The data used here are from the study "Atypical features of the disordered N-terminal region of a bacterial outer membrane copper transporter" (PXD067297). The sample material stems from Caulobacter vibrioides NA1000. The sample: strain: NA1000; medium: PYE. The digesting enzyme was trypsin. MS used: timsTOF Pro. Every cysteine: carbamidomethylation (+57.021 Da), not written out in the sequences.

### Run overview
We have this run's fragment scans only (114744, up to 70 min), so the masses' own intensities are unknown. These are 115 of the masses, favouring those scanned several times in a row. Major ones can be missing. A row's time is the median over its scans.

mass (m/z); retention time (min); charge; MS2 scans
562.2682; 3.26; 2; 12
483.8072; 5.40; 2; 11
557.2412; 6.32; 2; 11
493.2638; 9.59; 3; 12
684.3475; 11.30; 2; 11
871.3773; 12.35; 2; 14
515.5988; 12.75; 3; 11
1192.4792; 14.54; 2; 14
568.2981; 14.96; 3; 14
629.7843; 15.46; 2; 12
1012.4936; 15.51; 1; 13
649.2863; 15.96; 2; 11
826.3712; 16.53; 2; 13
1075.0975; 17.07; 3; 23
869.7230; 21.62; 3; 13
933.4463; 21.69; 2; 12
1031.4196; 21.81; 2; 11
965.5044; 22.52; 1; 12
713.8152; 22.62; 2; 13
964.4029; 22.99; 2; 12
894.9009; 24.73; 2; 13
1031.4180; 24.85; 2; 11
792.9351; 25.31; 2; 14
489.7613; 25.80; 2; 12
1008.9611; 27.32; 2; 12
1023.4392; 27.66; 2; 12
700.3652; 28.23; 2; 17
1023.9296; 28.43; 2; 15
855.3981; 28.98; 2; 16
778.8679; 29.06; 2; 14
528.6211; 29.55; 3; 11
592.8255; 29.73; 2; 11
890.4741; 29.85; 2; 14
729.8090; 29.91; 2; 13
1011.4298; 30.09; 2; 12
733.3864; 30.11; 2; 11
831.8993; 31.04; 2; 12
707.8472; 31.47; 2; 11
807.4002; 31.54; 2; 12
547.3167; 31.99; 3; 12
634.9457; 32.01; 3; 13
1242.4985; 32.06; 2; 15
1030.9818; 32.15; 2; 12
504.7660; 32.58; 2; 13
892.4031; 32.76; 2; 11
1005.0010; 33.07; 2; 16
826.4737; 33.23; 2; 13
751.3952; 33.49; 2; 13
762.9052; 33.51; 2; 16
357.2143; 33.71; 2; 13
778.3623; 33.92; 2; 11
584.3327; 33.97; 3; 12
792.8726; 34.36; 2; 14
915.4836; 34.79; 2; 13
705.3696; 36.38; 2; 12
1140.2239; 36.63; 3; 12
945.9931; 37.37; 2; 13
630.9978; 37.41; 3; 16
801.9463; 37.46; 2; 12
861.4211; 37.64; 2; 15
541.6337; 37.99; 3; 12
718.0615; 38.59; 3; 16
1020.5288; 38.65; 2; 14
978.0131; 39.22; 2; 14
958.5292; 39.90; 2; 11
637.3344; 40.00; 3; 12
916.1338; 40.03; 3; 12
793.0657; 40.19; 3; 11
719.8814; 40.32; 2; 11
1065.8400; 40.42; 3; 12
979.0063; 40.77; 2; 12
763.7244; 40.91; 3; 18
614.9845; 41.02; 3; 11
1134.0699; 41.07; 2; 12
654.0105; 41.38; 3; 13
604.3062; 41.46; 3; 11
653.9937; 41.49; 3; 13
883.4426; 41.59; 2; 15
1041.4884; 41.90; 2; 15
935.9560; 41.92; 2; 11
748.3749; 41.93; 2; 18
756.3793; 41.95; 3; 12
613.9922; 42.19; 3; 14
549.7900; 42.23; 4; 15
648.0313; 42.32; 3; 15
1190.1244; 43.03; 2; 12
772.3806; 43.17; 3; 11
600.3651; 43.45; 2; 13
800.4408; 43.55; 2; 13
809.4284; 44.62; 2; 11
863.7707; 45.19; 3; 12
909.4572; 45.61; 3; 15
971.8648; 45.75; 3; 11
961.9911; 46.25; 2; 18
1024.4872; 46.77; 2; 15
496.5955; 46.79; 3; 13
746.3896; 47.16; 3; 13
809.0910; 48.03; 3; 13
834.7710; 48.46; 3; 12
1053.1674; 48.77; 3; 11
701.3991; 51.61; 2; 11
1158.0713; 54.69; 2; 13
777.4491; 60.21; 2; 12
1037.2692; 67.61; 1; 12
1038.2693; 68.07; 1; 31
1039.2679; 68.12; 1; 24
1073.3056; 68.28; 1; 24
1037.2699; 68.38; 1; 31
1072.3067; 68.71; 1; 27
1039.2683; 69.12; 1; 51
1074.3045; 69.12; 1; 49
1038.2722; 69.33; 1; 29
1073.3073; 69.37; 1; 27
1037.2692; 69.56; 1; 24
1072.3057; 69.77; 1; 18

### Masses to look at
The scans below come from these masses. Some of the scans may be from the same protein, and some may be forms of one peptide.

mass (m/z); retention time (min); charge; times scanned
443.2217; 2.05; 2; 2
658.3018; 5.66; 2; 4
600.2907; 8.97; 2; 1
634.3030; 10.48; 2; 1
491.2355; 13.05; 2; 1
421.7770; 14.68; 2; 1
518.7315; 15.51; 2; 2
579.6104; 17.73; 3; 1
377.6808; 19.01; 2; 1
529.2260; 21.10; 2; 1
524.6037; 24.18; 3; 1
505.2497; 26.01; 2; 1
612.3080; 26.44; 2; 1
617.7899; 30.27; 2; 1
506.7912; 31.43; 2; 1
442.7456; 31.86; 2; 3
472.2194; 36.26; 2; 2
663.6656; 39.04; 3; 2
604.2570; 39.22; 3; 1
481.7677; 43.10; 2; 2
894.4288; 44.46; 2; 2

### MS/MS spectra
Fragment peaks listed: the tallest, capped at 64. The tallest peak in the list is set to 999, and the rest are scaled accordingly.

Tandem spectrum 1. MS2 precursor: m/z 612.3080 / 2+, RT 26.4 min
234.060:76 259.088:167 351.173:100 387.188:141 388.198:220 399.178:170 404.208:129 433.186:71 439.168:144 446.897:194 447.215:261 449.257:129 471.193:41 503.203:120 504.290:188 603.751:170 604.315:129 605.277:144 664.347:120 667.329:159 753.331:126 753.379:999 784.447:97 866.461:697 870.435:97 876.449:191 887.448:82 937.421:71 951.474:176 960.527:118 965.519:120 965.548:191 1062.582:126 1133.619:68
Peptide call: EEVISYVQEK (prob. 0.90)
Protein: DNA polymerase III subunit alpha (dnaE1, B8GWS6)
Annotation: b2 = 259.09, y3-NH3 = 387.19, y3 = 404.21, y6 = 753.38, y7 = 866.46, y8 = 965.52

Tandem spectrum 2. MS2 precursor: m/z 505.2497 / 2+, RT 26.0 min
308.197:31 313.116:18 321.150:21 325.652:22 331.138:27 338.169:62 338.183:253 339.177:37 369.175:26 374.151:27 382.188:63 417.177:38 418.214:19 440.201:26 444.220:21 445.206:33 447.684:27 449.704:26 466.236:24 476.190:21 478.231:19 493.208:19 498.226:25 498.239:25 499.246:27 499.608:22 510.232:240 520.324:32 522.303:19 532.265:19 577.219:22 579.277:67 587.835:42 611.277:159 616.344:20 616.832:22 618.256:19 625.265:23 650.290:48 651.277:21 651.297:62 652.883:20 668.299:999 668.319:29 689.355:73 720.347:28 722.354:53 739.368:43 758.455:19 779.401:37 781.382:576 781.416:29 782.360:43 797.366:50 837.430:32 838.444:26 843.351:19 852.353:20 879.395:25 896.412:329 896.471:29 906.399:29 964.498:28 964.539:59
Peptide call: LDLGTGDYR (prob. 0.99)
Protein: GNAT-family holdfast biogenesis protein HfsK (hfsK, A0A0H3CE47)
Annotation: y6-H2O²⁺ = 325.65, y2 = 338.18, y7-H2O²⁺ = 382.19, y8-NH3²⁺ = 440.20, y4-NH3 = 493.21, y4 = 510.23, y5 = 611.28, y6-H2O = 650.29, y6-NH3 = 651.28, y6 = 668.30, y7 = 781.38, y8-NH3 = 879.40, y8 = 896.41

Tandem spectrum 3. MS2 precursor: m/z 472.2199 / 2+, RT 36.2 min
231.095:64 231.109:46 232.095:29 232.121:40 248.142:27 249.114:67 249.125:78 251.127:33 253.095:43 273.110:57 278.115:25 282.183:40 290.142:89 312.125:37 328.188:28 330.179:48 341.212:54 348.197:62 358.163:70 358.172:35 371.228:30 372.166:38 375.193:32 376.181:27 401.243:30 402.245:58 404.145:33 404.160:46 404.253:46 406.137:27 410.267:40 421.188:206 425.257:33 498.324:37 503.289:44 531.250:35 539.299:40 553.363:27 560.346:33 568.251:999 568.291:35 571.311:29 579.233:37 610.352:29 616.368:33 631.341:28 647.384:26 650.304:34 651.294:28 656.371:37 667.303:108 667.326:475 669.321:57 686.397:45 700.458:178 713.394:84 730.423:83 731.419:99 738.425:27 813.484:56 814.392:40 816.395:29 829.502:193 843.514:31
Peptide call: EFVFMDR (prob. 0.99)
Protein: Oligoendopeptidase F (B7Z12_08265, A0A258D7Q3)
Annotation: a2 = 249.13, y2 = 290.14, a3 = 348.20, b3-H2O = 358.17, b3 = 376.18, y3-NH3 = 404.16, y3 = 421.19, y4 = 568.25, y5-NH3 = 650.30, y5 = 667.33, y6 = 814.39

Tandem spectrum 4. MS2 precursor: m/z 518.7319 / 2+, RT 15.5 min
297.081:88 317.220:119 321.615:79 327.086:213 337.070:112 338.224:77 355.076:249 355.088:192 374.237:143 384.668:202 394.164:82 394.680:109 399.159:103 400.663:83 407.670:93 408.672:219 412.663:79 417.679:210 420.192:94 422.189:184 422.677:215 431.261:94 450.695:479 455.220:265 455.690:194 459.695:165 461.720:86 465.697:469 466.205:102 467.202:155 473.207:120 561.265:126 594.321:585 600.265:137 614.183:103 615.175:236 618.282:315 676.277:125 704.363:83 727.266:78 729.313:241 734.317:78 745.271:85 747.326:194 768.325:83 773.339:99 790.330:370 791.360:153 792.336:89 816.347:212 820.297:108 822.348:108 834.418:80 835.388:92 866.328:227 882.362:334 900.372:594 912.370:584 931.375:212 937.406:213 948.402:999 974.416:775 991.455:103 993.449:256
Peptide call: VFGGDEADAR (prob. 0.90)
Protein: a variant or close relative of Oligoendopeptidase F (B7Z12_08265, A0A258D7Q3)
Annotation: y5 = 561.27, y6 = 676.28, y8 = 790.33, y9 = 937.41

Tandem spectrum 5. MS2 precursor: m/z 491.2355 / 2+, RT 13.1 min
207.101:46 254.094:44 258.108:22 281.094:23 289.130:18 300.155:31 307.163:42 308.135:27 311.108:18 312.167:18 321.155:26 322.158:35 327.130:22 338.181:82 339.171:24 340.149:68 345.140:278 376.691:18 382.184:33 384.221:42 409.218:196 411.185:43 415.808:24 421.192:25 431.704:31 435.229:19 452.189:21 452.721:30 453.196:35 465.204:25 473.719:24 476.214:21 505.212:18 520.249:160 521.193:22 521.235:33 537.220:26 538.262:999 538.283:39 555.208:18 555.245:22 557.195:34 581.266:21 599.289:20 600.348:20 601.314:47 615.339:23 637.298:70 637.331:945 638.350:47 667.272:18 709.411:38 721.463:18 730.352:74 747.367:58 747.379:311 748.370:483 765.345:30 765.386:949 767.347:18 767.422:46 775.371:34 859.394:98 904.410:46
Peptide call: SEQVEAYR (prob. 0.99)
Protein: a variant or close relative of Oligoendopeptidase F (B7Z12_08265, A0A258D7Q3)
Annotation: int EQ = 258.11, int VEA = 300.16, y2-NH3 = 321.16, b3-H2O = 327.13, y2 = 338.18, b3 = 345.14, y3 = 409.22, y4-H2O = 520.25, y4-NH3 = 521.24, y4 = 538.26, b5-H2O = 555.25, y5 = 637.33, y6-H2O = 747.38, y6 = 765.39

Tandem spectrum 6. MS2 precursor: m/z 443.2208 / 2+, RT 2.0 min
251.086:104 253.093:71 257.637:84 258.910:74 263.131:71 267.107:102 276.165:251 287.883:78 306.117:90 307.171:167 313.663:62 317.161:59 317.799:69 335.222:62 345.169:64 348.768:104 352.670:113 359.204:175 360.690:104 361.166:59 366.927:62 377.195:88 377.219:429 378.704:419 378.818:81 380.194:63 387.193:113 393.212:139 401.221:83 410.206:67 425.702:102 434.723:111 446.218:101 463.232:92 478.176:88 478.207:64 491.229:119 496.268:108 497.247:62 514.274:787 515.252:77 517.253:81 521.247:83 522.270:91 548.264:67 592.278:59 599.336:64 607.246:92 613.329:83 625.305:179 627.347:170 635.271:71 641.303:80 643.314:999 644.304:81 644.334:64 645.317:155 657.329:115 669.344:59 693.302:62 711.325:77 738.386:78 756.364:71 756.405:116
Peptide call: ELEHTTR (prob. 0.90)
Protein: Lysozyme inhibitor LprI-like N-terminal domain-containing protein (CCNA_03081, A0A0H3CCB4)
Annotation: y4²⁺ = 257.64, int EH = 267.11, y2 = 276.17, y3-H2O = 359.20, y3 = 377.22, y6²⁺ = 378.70, int LEH = 380.19, b4-H2O = 491.23, y4-H2O = 496.27, y4-NH3 = 497.25, y4 = 514.27, b5-H2O = 592.28, y5-H2O = 625.31, y5 = 643.31, b6 = 711.33, y6-H2O = 738.39, y6 = 756.41

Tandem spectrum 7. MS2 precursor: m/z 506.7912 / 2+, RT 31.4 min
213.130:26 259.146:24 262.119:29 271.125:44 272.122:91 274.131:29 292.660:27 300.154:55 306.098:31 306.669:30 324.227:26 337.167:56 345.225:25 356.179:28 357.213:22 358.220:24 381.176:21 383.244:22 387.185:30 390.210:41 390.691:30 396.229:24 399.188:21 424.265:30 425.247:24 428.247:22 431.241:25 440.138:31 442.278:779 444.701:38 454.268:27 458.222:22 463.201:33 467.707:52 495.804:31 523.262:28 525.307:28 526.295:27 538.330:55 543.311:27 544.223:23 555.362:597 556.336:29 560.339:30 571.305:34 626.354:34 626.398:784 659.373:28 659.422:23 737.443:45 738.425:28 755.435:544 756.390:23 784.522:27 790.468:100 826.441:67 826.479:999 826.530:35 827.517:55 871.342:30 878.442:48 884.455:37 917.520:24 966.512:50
Peptide call: SVAEALPLGR (prob. 0.99)
Protein: GNAT-family holdfast biogenesis protein HfsK (hfsK, A0A0H3CE47)
Annotation: int AEA = 272.12, int VAE = 300.15, int LPL = 324.23, y3 = 345.23, b4 = 387.19, y4-H2O = 424.27, y4-NH3 = 425.25, y4 = 442.28, y9-H2O²⁺ = 454.27, b5 = 458.22, y5-NH3 = 538.33, a6 = 543.31, y5 = 555.36, b6 = 571.31, y6 = 626.40, y7-H2O = 737.44, y7-NH3 = 738.43, y7 = 755.44, y8 = 826.48

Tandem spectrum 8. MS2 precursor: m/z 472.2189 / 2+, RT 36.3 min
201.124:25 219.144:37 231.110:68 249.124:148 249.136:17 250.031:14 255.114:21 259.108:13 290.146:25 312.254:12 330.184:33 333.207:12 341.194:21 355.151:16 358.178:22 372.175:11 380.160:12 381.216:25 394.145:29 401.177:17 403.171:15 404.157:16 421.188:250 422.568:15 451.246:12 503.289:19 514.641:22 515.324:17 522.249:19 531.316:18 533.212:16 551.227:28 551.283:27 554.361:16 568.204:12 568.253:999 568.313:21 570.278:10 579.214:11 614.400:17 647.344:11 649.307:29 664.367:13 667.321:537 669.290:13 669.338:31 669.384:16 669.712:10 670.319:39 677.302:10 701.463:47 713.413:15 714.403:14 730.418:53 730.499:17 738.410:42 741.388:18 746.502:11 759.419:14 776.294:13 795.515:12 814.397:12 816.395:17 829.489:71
Same precursor as scan 3 and at about the same time. Shared peaks include that scan's y2, y3, y4, y5 and y6.
Peptide call: EFVFMDR (prob. 0.99)
Protein: Oligoendopeptidase F (B7Z12_08265, A0A258D7Q3)
Annotation: a2 = 249.12, b2-H2O = 259.11, y2 = 290.15, b3-H2O = 358.18, int FMD = 394.15, y3-H2O = 403.17, y3-NH3 = 404.16, y3 = 421.19, y4-NH3 = 551.23, y4 = 568.25, y5-H2O = 649.31, y5 = 667.32, y6 = 814.40

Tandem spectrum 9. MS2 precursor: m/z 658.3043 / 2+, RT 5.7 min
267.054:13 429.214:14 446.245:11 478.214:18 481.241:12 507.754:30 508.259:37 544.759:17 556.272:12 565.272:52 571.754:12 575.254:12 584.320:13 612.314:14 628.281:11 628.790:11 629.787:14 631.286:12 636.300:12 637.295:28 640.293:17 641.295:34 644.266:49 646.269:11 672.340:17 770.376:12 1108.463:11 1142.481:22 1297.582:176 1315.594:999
Peptide call: ADDARDPERDR (prob. 0.90)
Protein: Oligoendopeptidase F (B7Z12_08265, A0A258D7Q3)
Annotation: y3-NH3 = 429.21, y3 = 446.25, y8²⁺ = 507.75, y8²⁺ isotope = 508.26, y9-H2O²⁺ = 556.27, y9²⁺ = 565.27, b6 = 644.27, y5 = 672.34, precursor = 1315.59

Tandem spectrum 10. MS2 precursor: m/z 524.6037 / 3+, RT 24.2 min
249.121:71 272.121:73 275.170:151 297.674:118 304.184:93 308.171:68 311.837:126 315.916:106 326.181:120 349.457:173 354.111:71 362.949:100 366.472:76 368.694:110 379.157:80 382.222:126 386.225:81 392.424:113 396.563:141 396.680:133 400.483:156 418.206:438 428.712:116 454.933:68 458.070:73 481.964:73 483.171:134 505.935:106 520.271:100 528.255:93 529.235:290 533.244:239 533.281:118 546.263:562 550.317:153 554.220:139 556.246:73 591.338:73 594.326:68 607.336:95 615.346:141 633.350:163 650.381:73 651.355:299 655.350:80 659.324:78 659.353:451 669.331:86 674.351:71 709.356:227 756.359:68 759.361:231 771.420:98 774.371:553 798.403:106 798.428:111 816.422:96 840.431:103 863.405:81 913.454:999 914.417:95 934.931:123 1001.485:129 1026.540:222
Peptide call: GPARPATFDIQDGAR (prob. 0.99)
Protein: LytT-family transcriptional regulator (CCNA_01682, A0A0H3C8N8)
Annotation: b7²⁺ = 326.18, b4 = 382.22, y4 = 418.21, y5-H2O = 528.26, y5-NH3 = 529.24, b6-NH3 = 533.28, y5 = 546.26, b6 = 550.32, b7-H2O = 633.35, b7 = 651.36, y6 = 659.35, y13²⁺ = 709.36, y7-H2O = 756.36, y7 = 774.37, b8 = 798.43, b9 = 913.45, b10 = 1026.54

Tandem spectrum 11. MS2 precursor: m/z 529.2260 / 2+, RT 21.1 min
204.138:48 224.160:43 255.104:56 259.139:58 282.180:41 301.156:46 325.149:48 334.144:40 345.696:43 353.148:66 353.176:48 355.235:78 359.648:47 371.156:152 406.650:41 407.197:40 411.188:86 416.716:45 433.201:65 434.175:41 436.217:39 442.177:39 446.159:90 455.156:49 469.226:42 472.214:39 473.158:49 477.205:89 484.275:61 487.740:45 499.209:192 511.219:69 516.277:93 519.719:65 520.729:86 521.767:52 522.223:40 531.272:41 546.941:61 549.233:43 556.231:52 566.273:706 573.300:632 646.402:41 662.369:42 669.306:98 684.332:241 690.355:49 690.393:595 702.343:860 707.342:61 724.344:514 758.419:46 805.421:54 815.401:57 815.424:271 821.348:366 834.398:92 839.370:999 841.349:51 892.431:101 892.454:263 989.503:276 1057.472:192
Peptide call: SMDGTPYMR (prob. 0.99)
Protein: GNAT-family holdfast biogenesis protein HfsK (hfsK, A0A0H3CE47)
Annotation: int DGTP = 371.16, y7-H2O²⁺ = 411.19, y3 = 469.23, y8-NH3²⁺ = 477.21, y4 = 566.27, y6 = 724.34, y7-H2O = 821.35, y7 = 839.37
Likely interfering peptide: GALIEGPSGAGK (2+), giving b4 = 355.24, b5 = 484.28, y6 = 516.28, y7 = 573.30, y8 = 702.34, y9 = 815.42

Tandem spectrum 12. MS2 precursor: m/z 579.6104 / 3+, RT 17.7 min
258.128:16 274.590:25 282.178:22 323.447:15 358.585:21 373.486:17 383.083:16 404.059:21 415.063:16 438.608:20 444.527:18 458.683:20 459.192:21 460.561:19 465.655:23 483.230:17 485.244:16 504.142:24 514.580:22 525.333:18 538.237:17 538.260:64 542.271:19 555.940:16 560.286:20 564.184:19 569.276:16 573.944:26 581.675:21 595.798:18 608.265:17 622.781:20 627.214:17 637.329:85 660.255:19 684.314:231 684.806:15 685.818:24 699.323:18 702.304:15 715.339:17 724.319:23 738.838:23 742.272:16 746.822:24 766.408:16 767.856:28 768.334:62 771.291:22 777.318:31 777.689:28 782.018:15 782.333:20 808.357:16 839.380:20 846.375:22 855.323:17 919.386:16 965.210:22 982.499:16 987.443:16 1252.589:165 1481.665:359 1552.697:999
Peptide call: ALANDDRSEQVEAYR (prob. 0.99)
Protein: a variant or close relative of Oligoendopeptidase F (B7Z12_08265, A0A258D7Q3)
Annotation: y4 = 538.26, y9-H2O²⁺ = 560.29, y9²⁺ = 569.28, precursor-NH3³⁺ = 573.94, y5 = 637.33, y11²⁺ = 684.31, y13-H2O²⁺ = 767.86, y13-NH3²⁺ = 768.33, y10 = 1252.59, y12 = 1481.67, y13 = 1552.70

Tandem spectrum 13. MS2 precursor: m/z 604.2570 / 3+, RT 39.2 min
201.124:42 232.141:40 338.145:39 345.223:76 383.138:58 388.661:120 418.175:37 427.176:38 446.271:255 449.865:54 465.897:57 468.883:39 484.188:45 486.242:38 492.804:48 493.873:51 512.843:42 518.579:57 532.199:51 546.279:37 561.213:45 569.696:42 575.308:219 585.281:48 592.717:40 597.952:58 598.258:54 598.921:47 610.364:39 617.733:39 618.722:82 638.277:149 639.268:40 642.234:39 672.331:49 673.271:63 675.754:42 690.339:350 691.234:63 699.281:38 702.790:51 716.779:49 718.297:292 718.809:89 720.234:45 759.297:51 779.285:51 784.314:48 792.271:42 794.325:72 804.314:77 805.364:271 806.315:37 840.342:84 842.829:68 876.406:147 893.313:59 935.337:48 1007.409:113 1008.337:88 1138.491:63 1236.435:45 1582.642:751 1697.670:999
Peptide call: IDFCHMMADDETLGR (prob. 0.99)
Protein: GNAT-family holdfast biogenesis protein HfsK (hfsK, A0A0H3CE47)
Annotation: a2 = 201.12, y2 = 232.14, y3 = 345.22, y4 = 446.27, b9²⁺ = 561.21, y5 = 575.31, precursor-H2O³⁺ = 598.26, b10²⁺ = 618.72, y11²⁺ = 638.28, y6-H2O = 672.33, b5 = 673.27, y6 = 690.34, y12²⁺ = 718.30, b6 = 804.31, y7 = 805.36, y14-H2O²⁺ = 840.34, y8 = 876.41, y10 = 1138.49, b10 = 1236.44, y13 = 1582.64, y14 = 1697.67

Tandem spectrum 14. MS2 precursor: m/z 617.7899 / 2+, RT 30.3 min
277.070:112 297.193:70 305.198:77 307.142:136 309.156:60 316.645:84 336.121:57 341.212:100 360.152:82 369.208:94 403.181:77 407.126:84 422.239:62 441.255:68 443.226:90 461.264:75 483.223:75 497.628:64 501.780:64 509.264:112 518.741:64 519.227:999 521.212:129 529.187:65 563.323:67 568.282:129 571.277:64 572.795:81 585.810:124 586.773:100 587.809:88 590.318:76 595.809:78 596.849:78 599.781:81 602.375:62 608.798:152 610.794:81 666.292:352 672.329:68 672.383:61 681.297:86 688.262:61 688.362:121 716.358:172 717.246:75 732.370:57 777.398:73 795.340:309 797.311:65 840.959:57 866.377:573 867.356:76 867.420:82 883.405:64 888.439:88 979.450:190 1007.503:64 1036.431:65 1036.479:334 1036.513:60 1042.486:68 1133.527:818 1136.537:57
Peptide call: TPGLAEFPDCK (prob. 0.99)
Protein: Sugar fermentation stimulation protein homolog (sfsA, B8H0Z4)
Annotation: y2 = 307.14, int FPD = 360.15, b4 = 369.21, b5-H2O = 422.24, y9²⁺ = 518.74, y4 = 519.23, y5 = 666.29, a7 = 688.36, b7 = 716.36, y6 = 795.34, y7 = 866.38, y8 = 979.45, y9 = 1036.48, y10 = 1133.53

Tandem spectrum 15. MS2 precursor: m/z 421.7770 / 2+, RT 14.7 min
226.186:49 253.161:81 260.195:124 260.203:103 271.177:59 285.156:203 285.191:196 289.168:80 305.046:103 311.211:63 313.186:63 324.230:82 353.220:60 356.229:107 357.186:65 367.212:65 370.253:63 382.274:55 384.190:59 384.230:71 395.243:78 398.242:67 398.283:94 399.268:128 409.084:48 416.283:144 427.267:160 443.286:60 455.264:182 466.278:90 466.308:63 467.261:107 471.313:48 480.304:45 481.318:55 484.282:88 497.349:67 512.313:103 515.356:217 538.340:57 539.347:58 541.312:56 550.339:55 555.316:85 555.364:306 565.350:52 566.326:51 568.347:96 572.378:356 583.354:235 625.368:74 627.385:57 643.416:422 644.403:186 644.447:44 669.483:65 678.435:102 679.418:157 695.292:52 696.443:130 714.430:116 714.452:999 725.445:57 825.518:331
Peptide call: KAAGVGVLK (prob. 0.99)
Protein: GNAT-family holdfast biogenesis protein HfsK (hfsK, A0A0H3CE47)
Annotation: y2 = 260.20, b3 = 271.18, int AGVG = 285.16, int GVGV = 313.19, y4 = 416.28, b5 = 427.27, b6-H2O = 466.28, b6-NH3 = 467.26, b6 = 484.28, y5 = 515.36, a7 = 555.36, b7-H2O = 565.35, b7-NH3 = 566.33, y6 = 572.38, b7 = 583.35, y7 = 643.42, b8-H2O = 678.44, b8-NH3 = 679.42, b8 = 696.44, y8 = 714.45

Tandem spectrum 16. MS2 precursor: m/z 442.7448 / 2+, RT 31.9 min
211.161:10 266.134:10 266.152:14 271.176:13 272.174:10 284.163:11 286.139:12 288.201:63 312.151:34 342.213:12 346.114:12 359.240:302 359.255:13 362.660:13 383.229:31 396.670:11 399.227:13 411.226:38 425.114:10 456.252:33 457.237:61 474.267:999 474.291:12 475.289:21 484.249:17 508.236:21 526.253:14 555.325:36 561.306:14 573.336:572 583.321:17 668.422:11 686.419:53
Peptide call: unidentified

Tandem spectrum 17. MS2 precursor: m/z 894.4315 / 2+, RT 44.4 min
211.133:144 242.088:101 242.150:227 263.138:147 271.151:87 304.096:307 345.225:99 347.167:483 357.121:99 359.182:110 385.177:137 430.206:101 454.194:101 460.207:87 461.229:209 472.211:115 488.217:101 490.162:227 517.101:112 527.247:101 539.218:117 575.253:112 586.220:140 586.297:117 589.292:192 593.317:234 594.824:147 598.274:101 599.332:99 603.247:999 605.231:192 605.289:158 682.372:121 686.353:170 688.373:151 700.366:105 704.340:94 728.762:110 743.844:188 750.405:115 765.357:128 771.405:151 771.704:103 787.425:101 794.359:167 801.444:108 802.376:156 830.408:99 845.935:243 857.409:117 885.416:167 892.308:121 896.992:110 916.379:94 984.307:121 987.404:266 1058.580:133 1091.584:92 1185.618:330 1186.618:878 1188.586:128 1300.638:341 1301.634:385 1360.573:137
Peptide call: MDGALDPSEAIVEIGDR (prob. 0.99)
Protein: Oligoendopeptidase F (B7Z12_08265, A0A258D7Q3)
Annotation: int GAL = 242.15, b3 = 304.10, y3 = 347.17, b4-H2O = 357.12, b5 = 488.22, a6 = 575.25, y5 = 589.29, y11²⁺ = 593.32, b6 = 603.25, y6 = 688.37, y15²⁺ = 771.41, y7 = 801.44, precursor-H2O²⁺ = 885.42, b9 = 916.38, b10 = 987.40, y11 = 1185.62, y12 = 1300.64, y12 isotope = 1301.63

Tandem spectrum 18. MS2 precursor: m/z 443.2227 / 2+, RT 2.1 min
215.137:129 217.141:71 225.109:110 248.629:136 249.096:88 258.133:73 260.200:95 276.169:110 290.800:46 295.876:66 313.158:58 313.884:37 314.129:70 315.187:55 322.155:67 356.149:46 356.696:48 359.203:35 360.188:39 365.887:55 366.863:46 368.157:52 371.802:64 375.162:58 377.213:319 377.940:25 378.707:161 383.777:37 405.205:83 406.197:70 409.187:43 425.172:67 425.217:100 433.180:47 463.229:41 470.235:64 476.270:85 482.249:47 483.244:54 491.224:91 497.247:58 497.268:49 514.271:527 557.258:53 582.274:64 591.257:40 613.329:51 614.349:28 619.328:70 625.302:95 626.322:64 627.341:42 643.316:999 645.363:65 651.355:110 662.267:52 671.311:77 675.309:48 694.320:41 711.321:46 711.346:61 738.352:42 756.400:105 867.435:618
Same precursor as scan 6 and at about the same time. The peaks in common include that scan's b6, y2, y3, y4, y5, y6 and y6²⁺.
Peptide call: ELEHTTR (prob. 0.99)
Protein: Lysozyme inhibitor LprI-like N-terminal domain-containing protein (CCNA_03081, A0A0H3CCB4)
Annotation: a2 = 215.14, y2 = 276.17, y5-H2O²⁺ = 313.16, y3-H2O = 359.20, y3-NH3 = 360.19, int EHT = 368.16, y3 = 377.21, y6²⁺ = 378.71, b4-H2O = 491.22, y4-NH3 = 497.25, y4 = 514.27, y5-H2O = 625.30, y5 = 643.32, b6 = 711.32, y6 = 756.40

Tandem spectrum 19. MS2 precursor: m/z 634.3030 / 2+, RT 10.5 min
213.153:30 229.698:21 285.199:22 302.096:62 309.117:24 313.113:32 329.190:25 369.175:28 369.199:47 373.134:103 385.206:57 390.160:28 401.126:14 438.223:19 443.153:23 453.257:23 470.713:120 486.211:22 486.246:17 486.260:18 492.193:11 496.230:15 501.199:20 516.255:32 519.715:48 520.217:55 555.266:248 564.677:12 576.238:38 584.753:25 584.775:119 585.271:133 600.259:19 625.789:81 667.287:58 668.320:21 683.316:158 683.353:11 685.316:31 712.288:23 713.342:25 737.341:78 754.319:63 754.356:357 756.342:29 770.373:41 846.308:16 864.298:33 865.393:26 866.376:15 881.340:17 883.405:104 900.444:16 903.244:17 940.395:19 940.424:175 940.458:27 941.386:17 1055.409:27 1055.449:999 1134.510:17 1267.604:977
Peptide call: SDLPATQFNM(ox)K (prob. 0.60); another sequence or form (prob. 0.40)
Protein: DNA polymerase III subunit alpha (dnaE1, B8GWS6), if the peptide is right
Annotation: y4 = 555.27, precursor-NH3²⁺ = 625.79, y5 = 683.32, b7 = 713.34, precursor = 1267.60

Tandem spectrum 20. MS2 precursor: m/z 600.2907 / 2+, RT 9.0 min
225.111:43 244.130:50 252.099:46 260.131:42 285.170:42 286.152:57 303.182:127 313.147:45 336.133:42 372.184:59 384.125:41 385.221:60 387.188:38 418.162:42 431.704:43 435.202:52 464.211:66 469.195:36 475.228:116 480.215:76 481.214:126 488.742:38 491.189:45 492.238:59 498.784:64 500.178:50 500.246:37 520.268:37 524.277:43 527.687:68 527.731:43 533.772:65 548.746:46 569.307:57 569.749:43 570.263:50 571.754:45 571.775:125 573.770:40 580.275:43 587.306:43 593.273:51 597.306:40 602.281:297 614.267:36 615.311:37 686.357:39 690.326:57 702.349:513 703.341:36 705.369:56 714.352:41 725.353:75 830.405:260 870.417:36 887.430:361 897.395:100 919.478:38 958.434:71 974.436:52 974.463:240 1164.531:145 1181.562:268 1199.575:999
Peptide call: GPASGQVQGDQR (prob. 0.99)
Protein: LytT-family transcriptional regulator (CCNA_01682, A0A0H3C8N8)
Annotation: y2-NH3 = 286.15, y2 = 303.18, b4 = 313.15, int SGQV = 372.18, y4 = 475.23, b6-H2O = 480.22, y11²⁺ = 571.78, b7-NH3 = 580.28, b7 = 597.31, y6 = 702.35, b8 = 725.35, y7 = 830.41, y8-NH3 = 870.42, y8 = 887.43, b10 = 897.40, y9 = 974.46, precursor = 1199.58

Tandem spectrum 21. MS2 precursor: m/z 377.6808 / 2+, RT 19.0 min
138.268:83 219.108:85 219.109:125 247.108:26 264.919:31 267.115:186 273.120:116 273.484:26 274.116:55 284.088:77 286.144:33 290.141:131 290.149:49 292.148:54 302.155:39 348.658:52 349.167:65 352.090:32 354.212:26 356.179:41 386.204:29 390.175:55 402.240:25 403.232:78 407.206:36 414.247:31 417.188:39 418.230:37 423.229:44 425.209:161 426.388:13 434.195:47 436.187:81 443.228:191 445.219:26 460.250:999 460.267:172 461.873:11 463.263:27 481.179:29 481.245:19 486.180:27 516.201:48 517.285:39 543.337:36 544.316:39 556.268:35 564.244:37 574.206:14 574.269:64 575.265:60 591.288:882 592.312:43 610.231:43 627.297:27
Peptide call: no peptide assigned

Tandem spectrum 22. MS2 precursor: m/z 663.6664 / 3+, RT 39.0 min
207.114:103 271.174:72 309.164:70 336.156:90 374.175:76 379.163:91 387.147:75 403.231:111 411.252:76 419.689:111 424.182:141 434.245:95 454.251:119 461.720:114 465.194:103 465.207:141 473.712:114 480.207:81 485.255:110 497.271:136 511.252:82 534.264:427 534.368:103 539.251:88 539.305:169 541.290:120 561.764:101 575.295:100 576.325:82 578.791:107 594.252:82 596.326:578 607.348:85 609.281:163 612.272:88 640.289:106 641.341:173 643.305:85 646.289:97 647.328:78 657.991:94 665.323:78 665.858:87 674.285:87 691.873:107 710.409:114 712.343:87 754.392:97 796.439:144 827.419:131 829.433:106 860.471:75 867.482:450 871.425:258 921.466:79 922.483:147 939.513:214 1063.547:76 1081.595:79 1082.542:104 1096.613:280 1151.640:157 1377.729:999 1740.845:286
Peptide call: FTSFEPEAAAAASLGQVHR (prob. 0.99)
Protein: a variant or close relative of Oligoendopeptidase F (B7Z12_08265, A0A258D7Q3)
Annotation: b3 = 336.16, int FEP = 374.18, y3 = 411.25, y8²⁺ = 434.25, b4-H2O = 465.21, int PEAAAA = 511.25, y4 = 539.31, y12²⁺ = 576.33, b5-H2O = 594.25, y5 = 596.33, b5 = 612.27, precursor-NH3³⁺ = 657.99, y7 = 796.44, y16²⁺ = 827.42, y8 = 867.48, y18²⁺ = 921.47, y11-NH3 = 1063.55, y12 = 1151.64, y14 = 1377.73, y17 = 1740.85

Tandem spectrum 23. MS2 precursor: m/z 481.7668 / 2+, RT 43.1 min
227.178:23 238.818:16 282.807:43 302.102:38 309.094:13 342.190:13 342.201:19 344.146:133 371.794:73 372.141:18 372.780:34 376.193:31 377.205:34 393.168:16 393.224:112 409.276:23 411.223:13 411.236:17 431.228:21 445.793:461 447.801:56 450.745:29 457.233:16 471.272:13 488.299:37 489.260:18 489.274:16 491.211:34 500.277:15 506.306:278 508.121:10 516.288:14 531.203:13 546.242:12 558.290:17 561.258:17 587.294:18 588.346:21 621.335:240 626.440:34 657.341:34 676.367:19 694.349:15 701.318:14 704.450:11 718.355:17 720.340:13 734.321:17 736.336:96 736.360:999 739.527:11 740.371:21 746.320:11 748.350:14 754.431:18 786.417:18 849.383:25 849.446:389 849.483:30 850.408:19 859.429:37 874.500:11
Peptide call: LLDDLFAR (prob. 0.99)
Protein: GNAT-family holdfast biogenesis protein HfsK (hfsK, A0A0H3CE47)
Annotation: b2 = 227.18, b3 = 342.20, int LDD = 344.15, y3-NH3 = 376.19, y3 = 393.22, b4 = 457.23, y4-H2O = 488.30, int DDLF = 491.21, y4 = 506.31, y5 = 621.34, y6-H2O = 718.36, y6 = 736.36, y7 = 849.45

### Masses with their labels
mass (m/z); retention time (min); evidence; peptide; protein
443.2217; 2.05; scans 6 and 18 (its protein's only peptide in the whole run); ELEHTTR; Lysozyme inhibitor LprI-like N-terminal domain-containing protein (A0A0H3CCB4) (rests on one peptide)
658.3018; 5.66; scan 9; ADDARDPERDR; Oligoendopeptidase F (A0A258D7Q3)
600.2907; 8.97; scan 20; GPASGQVQGDQR; LytT-family transcriptional regulator (A0A0H3C8N8)
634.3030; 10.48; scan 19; SDLPATQFNM(ox)K (uncertain); dnaE1, if the peptide is right
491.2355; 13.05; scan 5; SEQVEAYR; a variant or close relative of Oligoendopeptidase F (A0A258D7Q3)
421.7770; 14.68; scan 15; KAAGVGVLK; hfsK
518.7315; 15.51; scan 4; VFGGDEADAR; a variant or close relative of Oligoendopeptidase F (A0A258D7Q3)
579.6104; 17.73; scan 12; ALANDDRSEQVEAYR; a variant or close relative of Oligoendopeptidase F (A0A258D7Q3)
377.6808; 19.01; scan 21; unlabelled; -
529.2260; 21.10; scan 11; SMDGTPYMR; hfsK
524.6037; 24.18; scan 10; GPARPATFDIQDGAR; LytT-family transcriptional regulator (A0A0H3C8N8)
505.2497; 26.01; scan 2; LDLGTGDYR; hfsK
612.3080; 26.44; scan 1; EEVISYVQEK; dnaE1
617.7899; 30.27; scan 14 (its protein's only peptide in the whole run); TPGLAEFPDCK; sfsA (rests on one peptide)
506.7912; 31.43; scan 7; SVAEALPLGR; hfsK
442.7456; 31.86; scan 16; unlabelled; -
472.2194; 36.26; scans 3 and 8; EFVFMDR; Oligoendopeptidase F (A0A258D7Q3)
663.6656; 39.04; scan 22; FTSFEPEAAAAASLGQVHR; a variant or close relative of Oligoendopeptidase F (A0A258D7Q3)
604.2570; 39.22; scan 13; IDFCHMMADDETLGR; hfsK
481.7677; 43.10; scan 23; LLDDLFAR; hfsK
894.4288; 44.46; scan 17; MDGALDPSEAIVEIGDR; Oligoendopeptidase F (A0A258D7Q3)

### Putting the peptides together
- Scans 2, 7, 11, 13, 15 and 23: 6 peptides of GNAT-family holdfast biogenesis protein HfsK (hfsK, A0A0H3CE47). These scans cover residues 113-127, 152-160, 216-223, 281-298 and 333-342 of its 361 residues.
- Scans 3, 4, 5, 8, 9, 12, 17 and 22: 7 peptides of Oligoendopeptidase F (B7Z12_08265, A0A258D7Q3) or of its close relatives.
- Scans 10 and 20: 2 peptides of LytT-family transcriptional regulator (CCNA_01682, A0A0H3C8N8). These scans cover residues 16-27 and 200-214 of its 312 residues.